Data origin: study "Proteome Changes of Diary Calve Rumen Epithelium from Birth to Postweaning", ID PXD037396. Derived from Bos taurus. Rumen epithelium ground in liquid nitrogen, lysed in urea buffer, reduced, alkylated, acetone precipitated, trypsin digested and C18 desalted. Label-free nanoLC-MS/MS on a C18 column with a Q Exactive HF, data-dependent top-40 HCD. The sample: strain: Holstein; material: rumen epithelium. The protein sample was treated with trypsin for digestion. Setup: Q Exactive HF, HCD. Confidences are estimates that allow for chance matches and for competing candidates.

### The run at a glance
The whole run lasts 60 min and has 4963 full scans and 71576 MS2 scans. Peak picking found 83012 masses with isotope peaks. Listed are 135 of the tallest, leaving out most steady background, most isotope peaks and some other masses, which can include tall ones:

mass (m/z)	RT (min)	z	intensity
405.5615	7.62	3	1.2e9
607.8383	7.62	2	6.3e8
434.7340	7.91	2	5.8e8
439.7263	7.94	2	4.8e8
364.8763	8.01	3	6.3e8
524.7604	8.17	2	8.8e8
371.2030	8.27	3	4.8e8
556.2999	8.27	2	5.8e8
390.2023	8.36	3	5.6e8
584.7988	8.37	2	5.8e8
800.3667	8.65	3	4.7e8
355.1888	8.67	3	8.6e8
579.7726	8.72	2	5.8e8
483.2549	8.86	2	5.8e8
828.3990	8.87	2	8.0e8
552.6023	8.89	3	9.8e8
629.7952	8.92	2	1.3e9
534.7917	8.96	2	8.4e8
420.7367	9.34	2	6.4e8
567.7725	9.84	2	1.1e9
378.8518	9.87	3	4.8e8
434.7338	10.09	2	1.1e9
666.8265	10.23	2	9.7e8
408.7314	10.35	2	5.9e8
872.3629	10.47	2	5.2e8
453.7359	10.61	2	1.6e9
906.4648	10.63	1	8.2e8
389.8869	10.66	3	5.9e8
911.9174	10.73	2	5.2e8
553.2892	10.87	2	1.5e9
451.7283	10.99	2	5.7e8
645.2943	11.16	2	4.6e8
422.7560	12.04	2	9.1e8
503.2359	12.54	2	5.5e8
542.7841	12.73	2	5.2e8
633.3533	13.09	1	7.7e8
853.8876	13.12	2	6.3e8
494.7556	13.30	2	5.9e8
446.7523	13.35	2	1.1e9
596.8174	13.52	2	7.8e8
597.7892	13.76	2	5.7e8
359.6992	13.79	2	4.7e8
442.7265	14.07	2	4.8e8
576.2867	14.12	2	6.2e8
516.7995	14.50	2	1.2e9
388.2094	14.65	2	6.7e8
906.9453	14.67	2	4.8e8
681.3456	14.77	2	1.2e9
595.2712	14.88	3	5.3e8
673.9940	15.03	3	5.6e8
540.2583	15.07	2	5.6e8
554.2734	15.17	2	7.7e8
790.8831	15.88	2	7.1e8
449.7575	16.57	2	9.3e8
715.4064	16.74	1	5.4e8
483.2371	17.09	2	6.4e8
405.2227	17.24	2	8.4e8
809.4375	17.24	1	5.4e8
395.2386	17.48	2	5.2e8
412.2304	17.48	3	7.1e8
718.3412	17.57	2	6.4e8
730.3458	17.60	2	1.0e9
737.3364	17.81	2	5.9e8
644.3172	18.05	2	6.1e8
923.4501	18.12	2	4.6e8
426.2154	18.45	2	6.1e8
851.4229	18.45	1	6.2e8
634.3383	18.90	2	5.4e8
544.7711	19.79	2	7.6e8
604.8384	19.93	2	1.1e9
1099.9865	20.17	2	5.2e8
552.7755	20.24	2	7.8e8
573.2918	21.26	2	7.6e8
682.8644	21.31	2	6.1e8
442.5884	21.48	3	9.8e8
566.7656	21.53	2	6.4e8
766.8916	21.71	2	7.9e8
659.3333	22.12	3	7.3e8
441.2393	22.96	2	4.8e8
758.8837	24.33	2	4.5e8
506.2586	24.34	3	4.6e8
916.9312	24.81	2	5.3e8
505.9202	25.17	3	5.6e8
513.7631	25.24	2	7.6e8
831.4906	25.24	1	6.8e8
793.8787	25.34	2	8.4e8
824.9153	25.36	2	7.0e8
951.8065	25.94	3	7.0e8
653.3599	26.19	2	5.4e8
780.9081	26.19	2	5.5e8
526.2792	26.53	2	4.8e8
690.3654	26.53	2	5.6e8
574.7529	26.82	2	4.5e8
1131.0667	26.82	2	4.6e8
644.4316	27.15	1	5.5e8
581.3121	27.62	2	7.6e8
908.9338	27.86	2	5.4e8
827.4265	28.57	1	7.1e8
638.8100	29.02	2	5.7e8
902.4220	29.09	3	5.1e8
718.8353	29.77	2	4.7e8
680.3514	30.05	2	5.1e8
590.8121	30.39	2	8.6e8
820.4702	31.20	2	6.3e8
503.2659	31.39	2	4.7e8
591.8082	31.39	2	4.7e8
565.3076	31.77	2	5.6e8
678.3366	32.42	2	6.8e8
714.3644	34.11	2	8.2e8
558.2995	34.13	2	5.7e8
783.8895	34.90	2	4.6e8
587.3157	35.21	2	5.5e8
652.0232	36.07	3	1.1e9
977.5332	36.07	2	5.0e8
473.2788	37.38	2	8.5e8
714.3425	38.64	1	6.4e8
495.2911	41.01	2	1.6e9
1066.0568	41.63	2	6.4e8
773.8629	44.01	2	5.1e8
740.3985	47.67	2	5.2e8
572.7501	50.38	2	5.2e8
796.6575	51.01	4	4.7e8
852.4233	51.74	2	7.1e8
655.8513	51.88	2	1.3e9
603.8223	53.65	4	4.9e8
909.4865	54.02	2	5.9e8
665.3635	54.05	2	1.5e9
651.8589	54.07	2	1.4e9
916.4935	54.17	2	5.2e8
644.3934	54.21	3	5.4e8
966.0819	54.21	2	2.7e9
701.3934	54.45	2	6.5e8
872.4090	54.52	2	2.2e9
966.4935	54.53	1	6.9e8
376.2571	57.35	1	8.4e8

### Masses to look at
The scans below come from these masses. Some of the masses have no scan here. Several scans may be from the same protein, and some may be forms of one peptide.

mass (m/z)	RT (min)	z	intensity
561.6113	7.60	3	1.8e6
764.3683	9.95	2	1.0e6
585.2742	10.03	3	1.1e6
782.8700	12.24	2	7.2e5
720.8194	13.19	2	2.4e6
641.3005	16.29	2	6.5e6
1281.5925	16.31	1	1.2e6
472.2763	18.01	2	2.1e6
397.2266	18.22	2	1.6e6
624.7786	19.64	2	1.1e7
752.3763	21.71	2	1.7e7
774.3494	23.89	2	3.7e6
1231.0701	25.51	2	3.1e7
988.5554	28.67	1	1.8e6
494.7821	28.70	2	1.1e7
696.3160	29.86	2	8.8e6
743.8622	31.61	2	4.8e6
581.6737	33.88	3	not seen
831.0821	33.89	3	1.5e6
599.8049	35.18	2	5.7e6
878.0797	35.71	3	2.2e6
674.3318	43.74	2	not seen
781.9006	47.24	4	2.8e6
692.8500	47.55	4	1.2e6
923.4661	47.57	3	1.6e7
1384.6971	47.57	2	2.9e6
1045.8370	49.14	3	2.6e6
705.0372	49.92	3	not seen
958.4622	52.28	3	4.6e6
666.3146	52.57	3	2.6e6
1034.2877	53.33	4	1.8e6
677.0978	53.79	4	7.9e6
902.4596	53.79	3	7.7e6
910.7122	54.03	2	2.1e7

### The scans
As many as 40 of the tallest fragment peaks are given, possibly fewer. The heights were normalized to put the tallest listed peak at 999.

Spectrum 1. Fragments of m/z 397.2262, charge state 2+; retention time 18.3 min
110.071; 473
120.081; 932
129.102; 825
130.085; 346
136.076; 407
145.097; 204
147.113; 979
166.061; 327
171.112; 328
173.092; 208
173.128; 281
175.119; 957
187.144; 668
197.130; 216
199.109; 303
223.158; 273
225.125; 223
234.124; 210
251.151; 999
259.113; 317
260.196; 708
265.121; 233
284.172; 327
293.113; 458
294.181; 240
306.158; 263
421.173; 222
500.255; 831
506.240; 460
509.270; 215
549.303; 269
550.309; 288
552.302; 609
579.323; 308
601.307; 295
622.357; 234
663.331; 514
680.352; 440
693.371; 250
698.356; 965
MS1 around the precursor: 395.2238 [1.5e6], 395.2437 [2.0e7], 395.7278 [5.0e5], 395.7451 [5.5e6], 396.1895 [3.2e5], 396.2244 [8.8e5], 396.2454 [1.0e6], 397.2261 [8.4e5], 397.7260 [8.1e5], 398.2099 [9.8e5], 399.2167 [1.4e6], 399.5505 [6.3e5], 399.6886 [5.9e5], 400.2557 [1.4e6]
Fragment annotation: 120.081 is F immonium, 129.102 is y1-18, 130.085 is y1-17, 147.113 is y1, 187.144 is a2, 197.130 is b2-18, 294.181 is y2, 579.323 is y5, 663.331 is y6-17, 680.352 is y6
Matches:
* ITLGDFK [0.70]
* IGAELYK [0.05]
Another sequence also explains some of the peaks.

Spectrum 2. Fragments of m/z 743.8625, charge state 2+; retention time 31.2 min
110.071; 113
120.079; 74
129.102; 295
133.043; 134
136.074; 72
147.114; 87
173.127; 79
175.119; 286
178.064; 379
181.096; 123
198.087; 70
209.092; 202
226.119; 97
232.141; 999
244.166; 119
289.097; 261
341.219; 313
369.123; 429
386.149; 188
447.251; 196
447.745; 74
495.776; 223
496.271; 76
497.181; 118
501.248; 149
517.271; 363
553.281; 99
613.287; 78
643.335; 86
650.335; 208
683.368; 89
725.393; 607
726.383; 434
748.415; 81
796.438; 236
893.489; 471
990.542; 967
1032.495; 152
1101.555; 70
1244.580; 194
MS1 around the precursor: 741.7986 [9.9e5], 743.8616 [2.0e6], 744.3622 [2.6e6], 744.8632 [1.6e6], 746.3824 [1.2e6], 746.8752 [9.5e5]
Fragment annotation: 129.102 is y1-18, 133.043 is C(cam) immonium, 147.114 is y1, 181.096 is a2, 209.092 is b2, 244.166 is y2, 341.219 is y3, 369.123 is b3, 386.149 is int PC(cam)Q, 447.251 is y8(2+), 495.776 is y9(2+), 497.181 is b4, 501.248 is y4, 553.281 is int PPVVC(cam), 650.335 is int PPPVVC(cam), 796.438 is y7, 893.489 is y8, 990.542 is y9
Matches:
* (pyro)-QPC(cam)QPPPVVC(cam)PPK [0.99]

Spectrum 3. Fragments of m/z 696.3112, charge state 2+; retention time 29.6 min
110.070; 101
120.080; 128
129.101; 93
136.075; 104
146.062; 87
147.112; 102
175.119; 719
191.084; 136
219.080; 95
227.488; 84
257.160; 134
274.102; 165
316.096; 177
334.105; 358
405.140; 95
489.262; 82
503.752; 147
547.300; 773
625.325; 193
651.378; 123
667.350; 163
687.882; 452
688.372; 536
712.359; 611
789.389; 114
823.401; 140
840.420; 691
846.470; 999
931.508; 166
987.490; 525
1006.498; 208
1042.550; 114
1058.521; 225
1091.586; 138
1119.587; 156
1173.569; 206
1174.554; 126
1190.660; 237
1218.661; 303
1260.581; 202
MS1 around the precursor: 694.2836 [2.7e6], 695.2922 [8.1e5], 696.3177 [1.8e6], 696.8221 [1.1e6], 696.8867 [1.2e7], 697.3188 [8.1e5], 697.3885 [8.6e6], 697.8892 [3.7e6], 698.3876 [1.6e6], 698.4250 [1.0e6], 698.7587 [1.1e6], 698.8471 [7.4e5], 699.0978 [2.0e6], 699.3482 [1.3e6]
Fragment annotation: 120.080 is F immonium, 136.075 is Y immonium, 175.119 is y1, 191.084 is a2, 219.080 is b2, 274.102 is int SDA, 316.096 is b3-18, 334.105 is b3, 405.140 is b4, 625.325 is y5, 712.359 is y6, 823.401 is y7-17, 840.420 is y7, 987.490 is y8, 1058.521 is y9, 1260.581 is y11
Matches:
* MSDAFQSSSIYR [0.90]

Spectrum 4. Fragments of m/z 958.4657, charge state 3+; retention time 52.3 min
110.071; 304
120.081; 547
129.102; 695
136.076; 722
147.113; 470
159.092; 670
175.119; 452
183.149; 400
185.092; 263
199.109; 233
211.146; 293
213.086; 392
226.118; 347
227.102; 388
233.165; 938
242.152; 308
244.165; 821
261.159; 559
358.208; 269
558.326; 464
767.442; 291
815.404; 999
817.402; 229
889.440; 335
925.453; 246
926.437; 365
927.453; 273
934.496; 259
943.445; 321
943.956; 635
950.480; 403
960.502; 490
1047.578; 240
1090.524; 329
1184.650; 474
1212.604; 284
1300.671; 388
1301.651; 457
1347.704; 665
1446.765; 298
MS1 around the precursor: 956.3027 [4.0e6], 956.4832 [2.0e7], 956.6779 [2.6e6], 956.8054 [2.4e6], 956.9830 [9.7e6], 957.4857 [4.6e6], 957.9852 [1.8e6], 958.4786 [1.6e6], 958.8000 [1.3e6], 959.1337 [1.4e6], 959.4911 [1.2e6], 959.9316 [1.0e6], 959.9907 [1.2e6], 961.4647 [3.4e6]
Fragment annotation: 110.071 is H immonium, 120.081 is F immonium, 129.102 is y1-18, 147.113 is y1, 159.092 is W immonium, 233.165 is a2, 261.159 is b2, 558.326 is y5, 815.404 is y7, 925.453 is y8-18, 926.437 is y8-17, 1090.524 is y9, 1300.671 is y11
Matches:
* FILDGWHEMDSKNPLFQPC(cam)PSLNK [0.90]

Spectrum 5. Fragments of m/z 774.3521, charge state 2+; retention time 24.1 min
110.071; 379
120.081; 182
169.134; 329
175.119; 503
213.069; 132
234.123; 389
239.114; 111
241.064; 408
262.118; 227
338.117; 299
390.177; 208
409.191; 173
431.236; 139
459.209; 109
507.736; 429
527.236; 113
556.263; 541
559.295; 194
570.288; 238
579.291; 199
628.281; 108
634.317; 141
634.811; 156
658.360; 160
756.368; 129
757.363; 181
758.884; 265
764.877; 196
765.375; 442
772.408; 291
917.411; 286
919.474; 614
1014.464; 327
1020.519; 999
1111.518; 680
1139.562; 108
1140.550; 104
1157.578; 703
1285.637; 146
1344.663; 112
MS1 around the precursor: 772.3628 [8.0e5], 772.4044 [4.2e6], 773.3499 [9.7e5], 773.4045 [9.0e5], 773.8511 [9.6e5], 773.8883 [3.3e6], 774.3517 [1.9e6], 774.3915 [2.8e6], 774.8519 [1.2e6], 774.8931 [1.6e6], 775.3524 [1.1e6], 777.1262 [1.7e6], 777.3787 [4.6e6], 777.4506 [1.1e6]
Fragment annotation: 213.069 is a2, 241.064 is b2, 338.117 is b3, 459.209 is y7(2+), 507.736 is y8(2+), 556.263 is y9(2+), 917.411 is y7, 1014.464 is y8, 1111.518 is y9
Matches:
* C(pyrocam)PPVPPPQQC(cam)QEK [0.40]

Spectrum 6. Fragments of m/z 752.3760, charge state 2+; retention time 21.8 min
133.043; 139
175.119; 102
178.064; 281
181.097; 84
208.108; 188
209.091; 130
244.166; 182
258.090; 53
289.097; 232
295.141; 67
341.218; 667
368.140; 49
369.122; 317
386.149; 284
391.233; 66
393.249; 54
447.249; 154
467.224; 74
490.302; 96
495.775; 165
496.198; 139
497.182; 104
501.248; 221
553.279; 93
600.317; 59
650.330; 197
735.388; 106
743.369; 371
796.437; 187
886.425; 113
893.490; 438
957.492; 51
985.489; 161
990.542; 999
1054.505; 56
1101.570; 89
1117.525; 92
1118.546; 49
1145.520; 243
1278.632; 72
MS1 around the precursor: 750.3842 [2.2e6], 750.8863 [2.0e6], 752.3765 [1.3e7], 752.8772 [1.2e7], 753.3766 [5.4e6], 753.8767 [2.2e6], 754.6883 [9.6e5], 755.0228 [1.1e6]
Relative to scan 2, the neutral mass is about 17.03 Da heavier. Shared peaks include that scan's y2, y3, y4, y7, y8, y8(2+), y9 and y9(2+). Shifted by that mass: scan 2's b3 to 386.149.
Fragment annotation: 133.043 is C(cam) immonium, 208.108 is b2-18, 209.091 is b2-17, 244.166 is y2, 258.090 is int PC(cam), 289.097 is int C(cam)Q, 341.218 is y3, 368.140 is b3-18, 369.122 is b3-17, 386.149 is b3, 391.233 is int PPPV, 393.249 is int PPVV, 447.249 is y8(2+), 490.302 is int PPPVV, 495.775 is y9(2+), 496.198 is b4-18, 497.182 is b4-17, 501.248 is y4, 553.279 is int PPVVC(cam), 600.317 is y5, 650.330 is int PPPVVC(cam), 743.369 is prec-18(2+), 796.437 is y7, 886.425 is b8-18, 893.490 is y8, 985.489 is b9-18, 990.542 is y9, 1101.570 is y10-17, 1145.520 is b10-18, 1278.632 is y11
Matches:
* QPC(cam)QPPPVVC(cam)PPK [0.99]

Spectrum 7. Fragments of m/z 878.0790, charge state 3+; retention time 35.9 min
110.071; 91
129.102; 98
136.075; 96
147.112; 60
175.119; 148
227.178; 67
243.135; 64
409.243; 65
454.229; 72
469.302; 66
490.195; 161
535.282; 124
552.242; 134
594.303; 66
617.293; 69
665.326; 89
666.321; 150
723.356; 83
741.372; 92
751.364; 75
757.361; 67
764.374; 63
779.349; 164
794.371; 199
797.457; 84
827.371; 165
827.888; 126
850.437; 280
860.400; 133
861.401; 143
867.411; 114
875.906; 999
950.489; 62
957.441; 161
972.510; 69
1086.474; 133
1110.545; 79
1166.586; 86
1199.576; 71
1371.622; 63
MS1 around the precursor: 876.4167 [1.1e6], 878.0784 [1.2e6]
Fragment annotation: 136.075 is Y immonium, 175.119 is y1, 243.135 is int LE, 535.282 is y5, 552.242 is int PPGQGD, 666.321 is y6, 794.371 is y7, 827.371 is y15(2+), 867.411 is y16-17(2+), 875.906 is y16(2+), 957.441 is y8, 1086.474 is y9, 1199.576 is y10, 1371.622 is y12
Matches:
* TTTYTQSVPPGQGDLEYQMSTTAR [0.90]

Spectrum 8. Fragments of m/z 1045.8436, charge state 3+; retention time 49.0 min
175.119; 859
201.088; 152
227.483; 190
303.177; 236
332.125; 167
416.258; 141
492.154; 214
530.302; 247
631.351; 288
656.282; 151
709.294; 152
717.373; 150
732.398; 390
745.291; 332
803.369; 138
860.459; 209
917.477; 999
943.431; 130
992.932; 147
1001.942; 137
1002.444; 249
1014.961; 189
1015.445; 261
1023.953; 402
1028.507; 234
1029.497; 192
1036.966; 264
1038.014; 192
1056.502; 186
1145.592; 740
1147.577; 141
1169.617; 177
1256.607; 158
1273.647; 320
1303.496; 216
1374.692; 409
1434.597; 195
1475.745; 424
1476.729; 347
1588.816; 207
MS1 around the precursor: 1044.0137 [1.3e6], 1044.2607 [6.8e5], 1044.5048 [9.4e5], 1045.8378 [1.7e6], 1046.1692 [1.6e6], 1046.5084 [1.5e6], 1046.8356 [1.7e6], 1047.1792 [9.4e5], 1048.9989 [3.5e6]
Fragment annotation: 175.119 is y1, 201.088 is b2, 303.177 is y2, 332.125 is b3, 416.258 is y3, 492.154 is b4, 530.302 is y4, 631.351 is y5, 732.398 is y6, 745.291 is b7, 860.459 is y7, 917.477 is y8, 1028.507 is y9-18, 1029.497 is y9-17, 1145.592 is y10, 1256.607 is y11-17, 1273.647 is y11, 1303.496 is b13-18, 1374.692 is y12, 1434.597 is b14, 1475.745 is y13, 1588.816 is y14
Matches:
* EAMC(cam)PGVTGEDSSLLLTTQVEGQTTNLQR [0.90]

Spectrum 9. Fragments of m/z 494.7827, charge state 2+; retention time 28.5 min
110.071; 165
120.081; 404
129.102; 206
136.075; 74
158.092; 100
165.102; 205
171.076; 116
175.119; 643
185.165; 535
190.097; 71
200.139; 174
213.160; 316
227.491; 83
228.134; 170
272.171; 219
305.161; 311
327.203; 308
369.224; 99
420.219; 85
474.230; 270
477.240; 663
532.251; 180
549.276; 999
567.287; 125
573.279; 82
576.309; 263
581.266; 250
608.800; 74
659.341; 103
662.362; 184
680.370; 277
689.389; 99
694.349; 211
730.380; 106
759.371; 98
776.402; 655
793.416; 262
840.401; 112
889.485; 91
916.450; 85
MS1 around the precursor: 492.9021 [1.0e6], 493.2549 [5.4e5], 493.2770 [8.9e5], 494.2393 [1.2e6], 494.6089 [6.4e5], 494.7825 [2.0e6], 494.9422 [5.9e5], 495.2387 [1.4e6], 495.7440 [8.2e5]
Fragment annotation: 136.075 is Y immonium, 158.092 is y1-17, 175.119 is y1, 185.165 is a2, 200.139 is int LN-28, 213.160 is b2, 228.134 is int LN, 327.203 is b3, 532.251 is y4-17, 549.276 is y4, 662.362 is y5, 759.371 is y6-17, 776.402 is y6, 889.485 is y7
Matches:
* VLNIPYNR [0.99]

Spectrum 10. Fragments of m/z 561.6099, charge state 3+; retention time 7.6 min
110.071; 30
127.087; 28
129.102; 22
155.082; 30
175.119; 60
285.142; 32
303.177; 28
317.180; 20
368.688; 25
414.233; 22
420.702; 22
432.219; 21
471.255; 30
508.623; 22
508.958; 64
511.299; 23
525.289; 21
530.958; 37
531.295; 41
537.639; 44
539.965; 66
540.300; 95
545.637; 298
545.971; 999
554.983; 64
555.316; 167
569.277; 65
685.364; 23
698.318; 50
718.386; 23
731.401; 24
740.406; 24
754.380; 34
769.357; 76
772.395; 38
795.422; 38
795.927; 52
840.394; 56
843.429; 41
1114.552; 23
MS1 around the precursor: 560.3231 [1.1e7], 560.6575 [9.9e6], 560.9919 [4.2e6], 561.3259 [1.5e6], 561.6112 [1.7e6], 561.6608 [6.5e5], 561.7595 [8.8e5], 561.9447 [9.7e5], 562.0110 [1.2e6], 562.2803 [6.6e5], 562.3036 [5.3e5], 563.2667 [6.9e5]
Fragment annotation: 110.071 is H immonium, 175.119 is y1, 285.142 is y4(2+), 303.177 is y2, 420.702 is y7(2+), 432.219 is y3, 511.299 is b5, 569.277 is y4, 685.364 is b7, 698.318 is y5, 754.380 is b8-18, 769.357 is y6, 772.395 is b8, 840.394 is y7, 843.429 is b9, 1114.552 is b12
Matches:
* RPASVSSSAAAEHEQR [0.99]

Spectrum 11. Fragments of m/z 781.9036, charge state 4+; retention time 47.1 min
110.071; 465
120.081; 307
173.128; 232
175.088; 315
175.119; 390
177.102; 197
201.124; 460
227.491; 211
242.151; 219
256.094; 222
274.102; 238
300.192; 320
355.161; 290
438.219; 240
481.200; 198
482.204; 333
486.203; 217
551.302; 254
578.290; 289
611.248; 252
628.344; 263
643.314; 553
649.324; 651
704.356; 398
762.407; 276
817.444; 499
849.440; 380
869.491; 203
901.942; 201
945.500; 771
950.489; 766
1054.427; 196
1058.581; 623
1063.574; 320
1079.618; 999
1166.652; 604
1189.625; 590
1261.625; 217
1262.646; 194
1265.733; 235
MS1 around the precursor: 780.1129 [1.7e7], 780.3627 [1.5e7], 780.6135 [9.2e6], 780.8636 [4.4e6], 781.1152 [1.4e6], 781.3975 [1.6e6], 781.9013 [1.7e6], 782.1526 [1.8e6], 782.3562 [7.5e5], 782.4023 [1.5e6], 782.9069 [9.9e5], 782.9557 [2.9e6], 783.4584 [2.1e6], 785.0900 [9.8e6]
Fragment annotation: 110.071 is H immonium, 120.081 is F immonium, 175.119 is y1, 201.124 is a2, 578.290 is y5, 628.344 is b6-18, 649.324 is y6, 762.407 is y7, 849.440 is y8, 901.942 is b17-18(2+), 950.489 is y9, 1063.574 is y10
Matches:
* LDKFAAEHTIFASNTSSLQITSLANSTTR [0.90]
Likely co-fragmented peptide: EGSVMLQIDVDTVR (2+, m/z 781.39): 274.102 is b3, 704.356 is y6, 817.444 is y7, 945.500 is y8, 1058.581 is y9, 1189.625 is y10

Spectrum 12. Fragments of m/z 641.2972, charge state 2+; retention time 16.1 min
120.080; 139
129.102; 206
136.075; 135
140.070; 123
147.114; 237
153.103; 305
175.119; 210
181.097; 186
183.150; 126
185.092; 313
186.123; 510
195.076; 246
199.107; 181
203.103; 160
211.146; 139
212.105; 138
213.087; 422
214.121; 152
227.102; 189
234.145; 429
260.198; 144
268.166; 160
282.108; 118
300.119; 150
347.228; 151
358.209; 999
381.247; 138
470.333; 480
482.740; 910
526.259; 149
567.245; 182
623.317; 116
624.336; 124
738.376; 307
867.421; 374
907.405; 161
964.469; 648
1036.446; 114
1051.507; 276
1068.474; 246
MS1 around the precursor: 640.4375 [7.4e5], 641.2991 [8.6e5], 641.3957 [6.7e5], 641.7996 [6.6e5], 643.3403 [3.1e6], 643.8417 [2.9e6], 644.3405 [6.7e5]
Fragment annotation: 129.102 is y1-18, 136.075 is Y immonium, 147.114 is y1, 185.092 is int SP, 199.107 is int PE-28, 203.103 is a2, 213.087 is b2-18, 227.102 is int PE, 234.145 is y2, 300.119 is b3-18, 347.228 is y3, 482.740 is y8(2+), 526.259 is y9(2+), 624.336 is y5, 738.376 is y6, 867.421 is y7, 964.469 is y8, 1051.507 is y9
Matches:
* ETSPENNYLSK [0.99]

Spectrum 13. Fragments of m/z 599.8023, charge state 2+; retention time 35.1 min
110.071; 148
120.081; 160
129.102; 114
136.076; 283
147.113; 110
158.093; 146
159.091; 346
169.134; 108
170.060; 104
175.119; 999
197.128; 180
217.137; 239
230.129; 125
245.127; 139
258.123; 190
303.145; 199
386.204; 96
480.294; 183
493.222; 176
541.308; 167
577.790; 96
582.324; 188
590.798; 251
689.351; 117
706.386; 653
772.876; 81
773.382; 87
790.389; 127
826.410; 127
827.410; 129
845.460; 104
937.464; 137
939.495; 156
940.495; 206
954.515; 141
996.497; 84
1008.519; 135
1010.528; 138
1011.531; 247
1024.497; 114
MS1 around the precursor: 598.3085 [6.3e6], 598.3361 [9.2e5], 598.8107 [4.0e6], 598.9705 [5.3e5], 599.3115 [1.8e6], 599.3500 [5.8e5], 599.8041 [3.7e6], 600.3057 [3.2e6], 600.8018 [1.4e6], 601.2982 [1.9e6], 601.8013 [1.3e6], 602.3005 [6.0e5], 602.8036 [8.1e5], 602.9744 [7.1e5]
Fragment annotation: 120.081 is F immonium, 136.076 is Y immonium, 158.093 is y1-17, 169.134 is int PV-28, 175.119 is y1, 197.128 is int PV, 245.127 is y2-17, 493.222 is b3, 590.798 is prec-18(2+), 689.351 is b5, 706.386 is y6, 790.389 is b6, 845.460 is y7-17, 937.464 is b7, 996.497 is a8, 1008.519 is y8-17, 1024.497 is b8
Matches:
* (ac)-MYRPVTFSR [0.99]

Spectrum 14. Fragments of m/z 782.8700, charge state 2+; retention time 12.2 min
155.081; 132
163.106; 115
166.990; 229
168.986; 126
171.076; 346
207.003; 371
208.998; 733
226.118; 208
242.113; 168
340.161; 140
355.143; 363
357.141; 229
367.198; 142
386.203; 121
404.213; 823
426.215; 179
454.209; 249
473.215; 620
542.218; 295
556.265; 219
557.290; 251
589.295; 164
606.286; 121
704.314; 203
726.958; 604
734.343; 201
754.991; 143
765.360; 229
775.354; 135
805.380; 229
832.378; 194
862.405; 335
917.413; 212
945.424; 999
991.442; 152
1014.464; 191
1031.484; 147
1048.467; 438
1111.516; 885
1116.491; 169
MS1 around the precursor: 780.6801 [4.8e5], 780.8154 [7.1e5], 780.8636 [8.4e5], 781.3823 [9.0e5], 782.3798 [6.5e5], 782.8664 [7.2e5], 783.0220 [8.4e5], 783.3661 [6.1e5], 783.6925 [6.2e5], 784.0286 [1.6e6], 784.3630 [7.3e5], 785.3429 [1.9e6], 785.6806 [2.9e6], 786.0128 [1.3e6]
Fragment annotation: 355.143 is b3, 386.203 is y3-18, 404.213 is y3, 426.215 is a4, 454.209 is b4, 556.265 is y9(2+), 917.413 is y7, 1014.464 is y8, 1111.516 is y9
Matches:
* C(cam)PPVPPPQQC(cam)QEK [0.90]

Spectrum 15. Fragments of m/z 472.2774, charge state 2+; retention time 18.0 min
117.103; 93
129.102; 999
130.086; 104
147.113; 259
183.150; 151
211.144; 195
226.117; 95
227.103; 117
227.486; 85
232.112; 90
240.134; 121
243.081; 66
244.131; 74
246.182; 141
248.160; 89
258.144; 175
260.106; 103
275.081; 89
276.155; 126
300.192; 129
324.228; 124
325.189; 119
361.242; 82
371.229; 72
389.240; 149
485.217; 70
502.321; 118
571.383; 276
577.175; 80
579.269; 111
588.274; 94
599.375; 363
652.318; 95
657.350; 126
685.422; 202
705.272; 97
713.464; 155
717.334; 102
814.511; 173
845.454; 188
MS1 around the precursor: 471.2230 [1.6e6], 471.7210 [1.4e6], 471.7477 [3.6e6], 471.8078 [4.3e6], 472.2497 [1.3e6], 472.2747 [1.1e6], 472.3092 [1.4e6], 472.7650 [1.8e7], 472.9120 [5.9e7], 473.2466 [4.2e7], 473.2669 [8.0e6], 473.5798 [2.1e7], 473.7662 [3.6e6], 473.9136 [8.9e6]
Fragment annotation: 129.102 is y1-18, 130.086 is y1-17, 147.113 is y1, 226.117 is b2-18, 227.103 is b2-17, 244.131 is b2, 258.144 is y2-18, 276.155 is y2, 300.192 is y5(2+), 324.228 is int PLI, 371.229 is y3-18, 389.240 is y3, 502.321 is y4, 599.375 is y5
Matches:
* KDTPLIEK [0.99]

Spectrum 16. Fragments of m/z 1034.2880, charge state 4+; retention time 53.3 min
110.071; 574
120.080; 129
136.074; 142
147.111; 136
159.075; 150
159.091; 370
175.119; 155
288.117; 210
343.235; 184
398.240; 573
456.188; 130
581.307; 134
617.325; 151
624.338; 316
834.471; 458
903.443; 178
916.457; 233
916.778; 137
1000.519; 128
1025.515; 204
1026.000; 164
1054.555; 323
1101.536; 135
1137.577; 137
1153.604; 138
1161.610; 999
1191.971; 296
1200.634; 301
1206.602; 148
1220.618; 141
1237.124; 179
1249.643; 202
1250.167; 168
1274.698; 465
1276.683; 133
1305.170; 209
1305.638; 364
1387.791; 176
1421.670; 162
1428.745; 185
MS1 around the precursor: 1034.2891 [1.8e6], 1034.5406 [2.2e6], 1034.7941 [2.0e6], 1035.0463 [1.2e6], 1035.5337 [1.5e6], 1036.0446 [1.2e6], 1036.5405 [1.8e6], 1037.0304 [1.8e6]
Fragment annotation: 110.071 is H immonium, 147.111 is y1, 159.075 is a2, 159.091 is W immonium, 288.117 is b3, 398.240 is y4, 456.188 is b4-18, 581.307 is y11(2+), 624.338 is y6, 834.471 is y8, 1161.610 is y11, 1220.618 is y21(2+), 1274.698 is y12, 1305.170 is b23(2+), 1387.791 is y13
Matches:
* DATWSPLNHSLLTTVGWDHQVIHHILPTEPLPEPGPK as its M+1 isotope [0.55]
* DATWSPLNHSLLTTVGWDHQ(deam)VIHHILPTEPLPEPGPK [0.20]
* DATWSPLN(deam)HSLLTTVGWDHQVIHHILPTEPLPEPGPK [0.10]

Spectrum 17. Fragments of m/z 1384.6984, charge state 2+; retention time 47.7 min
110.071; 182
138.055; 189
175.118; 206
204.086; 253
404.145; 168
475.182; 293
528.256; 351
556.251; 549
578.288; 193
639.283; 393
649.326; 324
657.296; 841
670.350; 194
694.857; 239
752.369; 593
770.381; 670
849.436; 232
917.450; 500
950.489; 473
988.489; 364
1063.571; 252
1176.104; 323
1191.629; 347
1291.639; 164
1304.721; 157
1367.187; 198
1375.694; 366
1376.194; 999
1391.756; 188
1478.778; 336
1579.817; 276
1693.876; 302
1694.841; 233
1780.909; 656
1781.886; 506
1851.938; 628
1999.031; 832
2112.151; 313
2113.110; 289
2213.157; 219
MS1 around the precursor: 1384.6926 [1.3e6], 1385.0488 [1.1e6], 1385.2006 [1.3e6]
Relative to scan 11, this peptide measures about 356.20 Da lighter. The peaks in common include scan 11's y1, y5, y6, y8, y9 and y10.
Fragment annotation: 110.071 is H immonium, 175.118 is y1, 528.256 is a5, 556.251 is b5, 578.288 is y5, 639.283 is b6-18, 649.326 is y6, 657.296 is b6, 752.369 is b7-18, 770.381 is b7, 849.436 is y8, 917.450 is b8, 950.489 is y9, 988.489 is b9, 1063.571 is y10, 1191.629 is y11, 1304.721 is y12, 1375.694 is prec-18(2+), 1376.194 is prec-17(2+), 1391.756 is y13, 1478.778 is y14, 1579.817 is y15, 1693.876 is y16, 1780.909 is y17, 1851.938 is y18, 1999.031 is y19, 2213.157 is y21
Matches:
* FAAEHTIFASNTSSLQITSLANSTTR [0.99]

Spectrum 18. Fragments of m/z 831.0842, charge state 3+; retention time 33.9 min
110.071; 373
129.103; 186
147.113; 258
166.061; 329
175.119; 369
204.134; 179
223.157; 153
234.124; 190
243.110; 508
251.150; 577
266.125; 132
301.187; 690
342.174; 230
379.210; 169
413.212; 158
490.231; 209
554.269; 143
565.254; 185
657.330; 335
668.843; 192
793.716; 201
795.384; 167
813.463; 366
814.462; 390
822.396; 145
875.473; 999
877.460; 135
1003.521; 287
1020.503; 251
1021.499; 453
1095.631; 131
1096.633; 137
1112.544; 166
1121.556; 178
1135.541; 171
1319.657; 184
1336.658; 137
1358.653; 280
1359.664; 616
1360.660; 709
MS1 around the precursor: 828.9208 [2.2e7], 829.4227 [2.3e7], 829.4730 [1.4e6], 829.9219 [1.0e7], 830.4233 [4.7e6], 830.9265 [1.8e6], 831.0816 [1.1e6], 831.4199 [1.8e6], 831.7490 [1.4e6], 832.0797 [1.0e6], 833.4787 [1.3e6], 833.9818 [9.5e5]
Fragment annotation: 110.071 is H immonium, 175.119 is y1, 223.157 is a2, 251.150 is b2, 379.210 is b3, 875.473 is y8, 1112.544 is y20-17(2+)
Matches:
* IHQQELEEGISSHQPSFAALNR [0.60]

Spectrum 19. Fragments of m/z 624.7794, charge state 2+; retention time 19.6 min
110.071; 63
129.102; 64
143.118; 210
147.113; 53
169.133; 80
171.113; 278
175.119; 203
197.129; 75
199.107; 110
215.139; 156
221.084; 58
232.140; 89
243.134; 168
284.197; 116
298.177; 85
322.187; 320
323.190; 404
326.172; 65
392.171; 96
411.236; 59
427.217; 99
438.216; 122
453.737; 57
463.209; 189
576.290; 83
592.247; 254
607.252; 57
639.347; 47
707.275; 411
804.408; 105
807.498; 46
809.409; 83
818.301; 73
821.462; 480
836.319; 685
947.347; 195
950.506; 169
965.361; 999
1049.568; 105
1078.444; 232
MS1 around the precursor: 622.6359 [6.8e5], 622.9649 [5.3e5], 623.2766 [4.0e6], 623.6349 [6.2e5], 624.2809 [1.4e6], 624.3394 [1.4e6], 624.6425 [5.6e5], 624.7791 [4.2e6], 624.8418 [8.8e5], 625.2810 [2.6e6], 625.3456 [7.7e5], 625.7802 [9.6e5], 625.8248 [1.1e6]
Fragment annotation: 143.118 is a2, 171.113 is b2, 175.119 is y1, 215.139 is int IE-28, 232.140 is y2, 243.134 is int IE, 284.197 is b3, 392.171 is y3, 463.209 is y4, 592.247 is y5, 707.275 is y6, 818.301 is y7-18, 836.319 is y7, 947.347 is y8-18, 965.361 is y8, 1078.444 is y9
Matches:
* GLIEEDEAC(cam)GR [0.99]
Likely co-fragmented peptide: TPVEPEVAIHR (2+, m/z 624.34): 199.107 is b2, 298.177 is b3, 427.217 is b4, 821.462 is y7, 950.506 is y8, 1049.568 is y9

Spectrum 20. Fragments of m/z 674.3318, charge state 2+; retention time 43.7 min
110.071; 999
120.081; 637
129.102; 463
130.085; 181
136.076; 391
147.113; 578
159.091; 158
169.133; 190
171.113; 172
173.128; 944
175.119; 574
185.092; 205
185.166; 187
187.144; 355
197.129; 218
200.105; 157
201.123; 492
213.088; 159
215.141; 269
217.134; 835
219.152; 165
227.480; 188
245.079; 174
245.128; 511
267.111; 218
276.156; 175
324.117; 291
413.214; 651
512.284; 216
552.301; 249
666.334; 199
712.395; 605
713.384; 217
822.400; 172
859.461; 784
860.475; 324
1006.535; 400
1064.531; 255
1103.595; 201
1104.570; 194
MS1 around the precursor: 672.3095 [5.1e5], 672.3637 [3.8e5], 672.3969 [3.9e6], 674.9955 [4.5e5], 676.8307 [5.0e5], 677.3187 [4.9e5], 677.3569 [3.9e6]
Fragment annotation: 110.071 is H immonium, 120.081 is F immonium, 129.102 is y1-18, 130.085 is y1-17, 147.113 is y1, 173.128 is int SL-28, 185.092 is int DP-28, 201.123 is int SL, 213.088 is int DP, 217.134 is int PF-28, 245.079 is b2, 245.128 is int PF, 267.111 is int HE, 276.156 is y2, 324.117 is b3-18, 413.214 is y3, 512.284 is y4, 552.301 is y9(2+), 712.395 is y6, 859.461 is y7, 1006.535 is y8, 1103.595 is y9
Matches:
* EDPFFSLVHEK [0.99]

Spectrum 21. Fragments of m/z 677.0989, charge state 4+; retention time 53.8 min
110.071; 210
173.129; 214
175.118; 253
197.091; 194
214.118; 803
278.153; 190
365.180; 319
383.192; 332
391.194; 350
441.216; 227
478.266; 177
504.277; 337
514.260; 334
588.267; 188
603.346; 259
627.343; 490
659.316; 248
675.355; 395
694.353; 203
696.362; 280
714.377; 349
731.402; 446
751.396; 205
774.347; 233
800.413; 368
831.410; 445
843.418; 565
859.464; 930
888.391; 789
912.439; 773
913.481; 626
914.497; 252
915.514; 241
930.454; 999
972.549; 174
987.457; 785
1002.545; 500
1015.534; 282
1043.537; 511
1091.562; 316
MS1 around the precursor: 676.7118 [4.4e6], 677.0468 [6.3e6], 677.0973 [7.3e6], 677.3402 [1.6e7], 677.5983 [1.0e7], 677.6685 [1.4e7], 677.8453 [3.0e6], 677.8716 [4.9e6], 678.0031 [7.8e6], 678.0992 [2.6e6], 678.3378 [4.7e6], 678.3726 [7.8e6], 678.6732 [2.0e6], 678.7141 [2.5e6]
Fragment annotation: 110.071 is H immonium, 175.118 is y1, 197.091 is b2-17, 214.118 is b2, 694.353 is y5, 831.410 is y6, 1091.562 is y8
Matches:
* VNLPYMQHYVQQIFIHENYIR [0.90]

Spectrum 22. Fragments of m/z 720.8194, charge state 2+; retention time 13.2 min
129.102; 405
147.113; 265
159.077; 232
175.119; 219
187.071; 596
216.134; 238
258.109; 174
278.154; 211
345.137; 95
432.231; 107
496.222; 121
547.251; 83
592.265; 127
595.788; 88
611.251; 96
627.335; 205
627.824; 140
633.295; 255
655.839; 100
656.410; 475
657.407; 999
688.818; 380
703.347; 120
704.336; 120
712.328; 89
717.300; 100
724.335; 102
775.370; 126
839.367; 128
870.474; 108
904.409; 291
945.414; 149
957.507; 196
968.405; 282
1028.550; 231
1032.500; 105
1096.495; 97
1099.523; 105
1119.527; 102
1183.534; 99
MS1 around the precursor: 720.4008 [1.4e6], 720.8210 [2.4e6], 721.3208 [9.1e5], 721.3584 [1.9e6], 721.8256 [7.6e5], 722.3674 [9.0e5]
Fragment annotation: 129.102 is y1-18, 147.113 is y1, 159.077 is a2, 187.071 is b2, 258.109 is b3, 278.154 is y2, 345.137 is b4, 496.222 is y4, 547.251 is y5-64, 592.265 is y10(2+), 611.251 is y5, 688.818 is prec-64(2+), 717.300 is b7, 724.335 is y6, 839.367 is y7, 904.409 is y8-64, 945.414 is b9, 968.405 is y8, 1032.500 is y9-64, 1096.495 is y9, 1119.527 is y10-64, 1183.534 is y10
Matches:
* GEASKEDIDM(ox)AMK [0.85]
* GEASKEDIDMAM(ox)K [0.10]
These differ only in where the modification sits.

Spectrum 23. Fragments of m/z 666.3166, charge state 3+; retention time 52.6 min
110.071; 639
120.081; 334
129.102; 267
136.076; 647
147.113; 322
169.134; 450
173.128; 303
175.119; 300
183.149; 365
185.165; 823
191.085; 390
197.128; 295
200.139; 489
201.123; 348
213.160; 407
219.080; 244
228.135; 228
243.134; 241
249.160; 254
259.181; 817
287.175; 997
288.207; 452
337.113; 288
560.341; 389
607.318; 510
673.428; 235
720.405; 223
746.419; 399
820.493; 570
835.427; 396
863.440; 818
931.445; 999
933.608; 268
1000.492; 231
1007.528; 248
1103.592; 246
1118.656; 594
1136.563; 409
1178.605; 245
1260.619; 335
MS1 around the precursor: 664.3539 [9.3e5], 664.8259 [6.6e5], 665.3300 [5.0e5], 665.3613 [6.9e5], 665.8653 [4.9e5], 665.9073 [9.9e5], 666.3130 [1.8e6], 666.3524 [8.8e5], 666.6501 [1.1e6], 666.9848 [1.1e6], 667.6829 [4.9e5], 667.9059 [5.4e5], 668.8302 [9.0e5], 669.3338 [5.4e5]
Fragment annotation: 110.071 is H immonium, 120.081 is F immonium, 129.102 is y1-18, 136.076 is Y immonium, 147.113 is y1, 191.085 is a2, 219.080 is b2, 863.440 is y7, 1000.492 is y8
Matches:
* MSYLELMEHPFFTSHK [0.90]
Likely co-fragmented peptide: LVGQIFLGGSIVK (2+, m/z 665.91): 213.160 is b2, 560.341 is y6, 673.428 is y7, 820.493 is y8, 1118.656 is y11

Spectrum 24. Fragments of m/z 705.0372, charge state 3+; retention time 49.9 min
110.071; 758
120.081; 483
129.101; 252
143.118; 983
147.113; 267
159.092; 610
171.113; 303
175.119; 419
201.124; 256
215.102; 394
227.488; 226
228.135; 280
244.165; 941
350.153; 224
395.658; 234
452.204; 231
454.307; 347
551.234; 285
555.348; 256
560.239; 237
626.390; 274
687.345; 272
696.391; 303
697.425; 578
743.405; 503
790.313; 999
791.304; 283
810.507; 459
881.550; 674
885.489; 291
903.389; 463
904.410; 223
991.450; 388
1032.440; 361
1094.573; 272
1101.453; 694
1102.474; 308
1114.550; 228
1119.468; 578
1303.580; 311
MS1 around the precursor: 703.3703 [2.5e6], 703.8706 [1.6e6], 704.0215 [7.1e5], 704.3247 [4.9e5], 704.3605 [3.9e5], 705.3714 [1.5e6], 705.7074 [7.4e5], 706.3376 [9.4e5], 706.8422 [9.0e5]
Fragment annotation: 129.101 is y1-18, 147.113 is y1, 201.124 is int SI, 244.165 is y2, 395.658 is b7(2+), 452.204 is b8(2+), 454.307 is y4, 551.234 is b10-18(2+), 555.348 is y5, 560.239 is b10(2+), 626.390 is y6, 697.425 is y7, 790.313 is b7, 810.507 is y8, 881.550 is y9, 903.389 is b8, 1032.440 is b9, 1101.453 is b10-18, 1119.468 is b10, 1303.580 is b12
Matches:
* RGTDEC(cam)AIESIALAATPIPK [0.99]

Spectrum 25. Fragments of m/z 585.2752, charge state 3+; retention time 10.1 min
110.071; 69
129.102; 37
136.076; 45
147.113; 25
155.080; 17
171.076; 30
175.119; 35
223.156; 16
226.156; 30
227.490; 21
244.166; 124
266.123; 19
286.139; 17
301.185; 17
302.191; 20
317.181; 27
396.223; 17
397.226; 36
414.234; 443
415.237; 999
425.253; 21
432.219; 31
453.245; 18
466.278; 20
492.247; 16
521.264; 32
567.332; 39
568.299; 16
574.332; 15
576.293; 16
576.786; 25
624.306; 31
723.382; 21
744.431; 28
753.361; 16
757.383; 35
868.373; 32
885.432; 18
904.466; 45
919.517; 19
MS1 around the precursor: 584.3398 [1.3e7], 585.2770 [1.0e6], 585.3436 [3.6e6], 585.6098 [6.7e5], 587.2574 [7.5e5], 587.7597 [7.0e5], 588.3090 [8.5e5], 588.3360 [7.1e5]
Fragment annotation: 110.071 is H immonium, 129.102 is y1-18, 136.076 is Y immonium, 147.113 is y1, 466.278 is y3, 624.306 is b6, 723.382 is b7, 753.361 is y6, 868.373 is y7
Matches:
* VTHTGQVYDDGDYRK [0.90]

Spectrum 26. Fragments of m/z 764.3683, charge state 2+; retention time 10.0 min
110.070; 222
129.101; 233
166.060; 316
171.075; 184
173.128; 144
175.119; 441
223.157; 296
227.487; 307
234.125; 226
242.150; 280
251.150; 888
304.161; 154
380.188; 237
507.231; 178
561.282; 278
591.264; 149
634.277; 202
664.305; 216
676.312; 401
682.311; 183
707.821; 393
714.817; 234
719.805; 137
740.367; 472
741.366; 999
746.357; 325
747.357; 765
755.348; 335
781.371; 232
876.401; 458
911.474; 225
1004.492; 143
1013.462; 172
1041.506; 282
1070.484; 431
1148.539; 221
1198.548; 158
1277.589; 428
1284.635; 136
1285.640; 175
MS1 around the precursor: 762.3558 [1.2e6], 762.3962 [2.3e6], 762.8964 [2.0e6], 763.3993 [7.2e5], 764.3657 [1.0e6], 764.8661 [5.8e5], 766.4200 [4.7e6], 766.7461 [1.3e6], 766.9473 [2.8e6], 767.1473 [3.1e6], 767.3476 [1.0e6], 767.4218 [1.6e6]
Fragment annotation: 110.070 is H immonium, 129.101 is y1-18, 223.157 is a2, 242.150 is int AVA, 251.150 is b2, 380.188 is b3, 561.282 is y5, 664.305 is b7-18, 676.312 is y6, 682.311 is b7, 707.821 is y14(2+), 747.357 is y7, 755.348 is prec-18(2+), 781.371 is b8, 1004.492 is y10, 1148.539 is y12, 1277.589 is y13
Matches:
* LHEGSSAVAN(deam)GVEEK [0.98]

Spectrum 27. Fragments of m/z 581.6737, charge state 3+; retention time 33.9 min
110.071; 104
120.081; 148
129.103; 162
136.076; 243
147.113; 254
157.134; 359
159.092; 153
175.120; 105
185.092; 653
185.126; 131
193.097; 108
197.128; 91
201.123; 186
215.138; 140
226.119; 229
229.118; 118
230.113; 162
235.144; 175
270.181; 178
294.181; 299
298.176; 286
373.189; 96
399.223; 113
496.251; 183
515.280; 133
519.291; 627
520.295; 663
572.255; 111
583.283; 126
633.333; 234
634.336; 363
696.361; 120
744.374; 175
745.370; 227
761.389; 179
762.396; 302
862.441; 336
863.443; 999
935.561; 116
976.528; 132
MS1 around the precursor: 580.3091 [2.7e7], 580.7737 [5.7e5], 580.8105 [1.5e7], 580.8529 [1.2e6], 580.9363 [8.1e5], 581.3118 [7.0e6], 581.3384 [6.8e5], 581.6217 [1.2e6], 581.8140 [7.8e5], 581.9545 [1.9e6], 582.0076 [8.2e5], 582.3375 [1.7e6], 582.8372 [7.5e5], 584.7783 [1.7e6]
Fragment annotation: none
Matches: no reliable match

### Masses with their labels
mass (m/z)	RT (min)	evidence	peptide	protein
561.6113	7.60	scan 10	RPASVSSSAAAEHEQR	IRF2BP2
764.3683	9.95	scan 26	LHEGSSAVAN(deam)GVEEK	SEPTIN9
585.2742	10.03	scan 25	VTHTGQVYDDGDYRK	NDUFS6
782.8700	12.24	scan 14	C(cam)PPVPPPQQC(cam)QEK	Uncharacterized protein (A0ABI0NL95)
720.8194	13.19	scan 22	GEASKEDIDM(ox)AMK (site uncertain)	HADH
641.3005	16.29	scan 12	ETSPENNYLSK	TMPRSS11BNL
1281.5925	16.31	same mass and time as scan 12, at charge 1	ETSPENNYLSK	TMPRSS11BNL
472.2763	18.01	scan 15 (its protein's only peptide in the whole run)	KDTPLIEK	ABCG2 (rests on one peptide)
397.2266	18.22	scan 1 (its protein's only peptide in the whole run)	ITLGDFK (uncertain)	DVL2, if the peptide is right (rests on one peptide)
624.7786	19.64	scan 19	GLIEEDEAC(cam)GR	JUP
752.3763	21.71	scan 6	QPC(cam)QPPPVVC(cam)PPK	Uncharacterized protein (A0ABI0NL95)
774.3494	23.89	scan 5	C(pyrocam)PPVPPPQQC(cam)QEK (only a guess)	Uncharacterized protein (A0ABI0NL95), if the peptide is right
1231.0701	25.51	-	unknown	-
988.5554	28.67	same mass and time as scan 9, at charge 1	VLNIPYNR	TMPRSS11BNL
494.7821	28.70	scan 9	VLNIPYNR	TMPRSS11BNL
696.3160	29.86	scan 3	MSDAFQSSSIYR	TMPRSS11BNL
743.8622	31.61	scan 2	(pyro)-QPC(cam)QPPPVVC(cam)PPK	Uncharacterized protein (A0ABI0NL95)
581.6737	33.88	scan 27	unknown	-
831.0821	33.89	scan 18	IHQQELEEGISSHQPSFAALNR (uncertain)	UTRN, if the peptide is right
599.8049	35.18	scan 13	(ac)-MYRPVTFSR	TMPRSS11BNL
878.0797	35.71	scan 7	TTTYTQSVPPGQGDLEYQMSTTAR	JUP
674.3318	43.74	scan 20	EDPFFSLVHEK	TBRG4
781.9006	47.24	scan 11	LDKFAAEHTIFASNTSSLQITSLANSTTR	HADH
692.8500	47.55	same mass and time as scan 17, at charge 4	FAAEHTIFASNTSSLQITSLANSTTR	HADH
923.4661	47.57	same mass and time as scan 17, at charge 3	FAAEHTIFASNTSSLQITSLANSTTR	HADH
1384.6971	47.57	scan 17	FAAEHTIFASNTSSLQITSLANSTTR	HADH
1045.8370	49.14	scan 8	EAMC(cam)PGVTGEDSSLLLTTQVEGQTTNLQR	JUP
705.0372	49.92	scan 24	RGTDEC(cam)AIESIALAATPIPK	CTSC
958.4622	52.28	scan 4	FILDGWHEMDSKNPLFQPC(cam)PSLNK	HADH
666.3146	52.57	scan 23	MSYLELMEHPFFTSHK	MAP2K3
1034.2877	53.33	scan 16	DATWSPLNHSLLTTVGWDHQVIHHILPTEPLPEPGPK as its M+1 isotope (modification uncertain)	WDR77
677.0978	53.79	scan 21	VNLPYMQHYVQQIFIHENYIR	TMPRSS11BNL
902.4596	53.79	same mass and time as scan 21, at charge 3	VNLPYMQHYVQQIFIHENYIR	TMPRSS11BNL
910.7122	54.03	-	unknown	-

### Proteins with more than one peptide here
- Scans 2, 6 and 14: 2 peptides of Uncharacterized protein (A0ABI0NL95). These scans cover residues 10-22 and 54-66 of its 72 residues. Scan 5 may belong here too.
- Scans 3, 9, 12, 13 and 21: 5 peptides of Transmembrane protease serine (TMPRSS11BNL, A0A3Q1MRJ0). These scans cover residues 1-9, 54-61, 66-76, 82-93 and 244-264 of its 416 residues.
- Scans 4, 11, 17 and 22: 4 peptides of Hydroxyacyl-coenzyme A dehydrogenase, mitochondrial (HADH, F1N338). These scans cover residues 134-162, 237-249 and 272-295 of its 314 residues.
- Scans 7, 8 and 19: 3 peptides of Junction plakoglobin (JUP, Q8SPJ1). These scans cover residues 41-51, 58-81 and 87-115 of its 745 residues.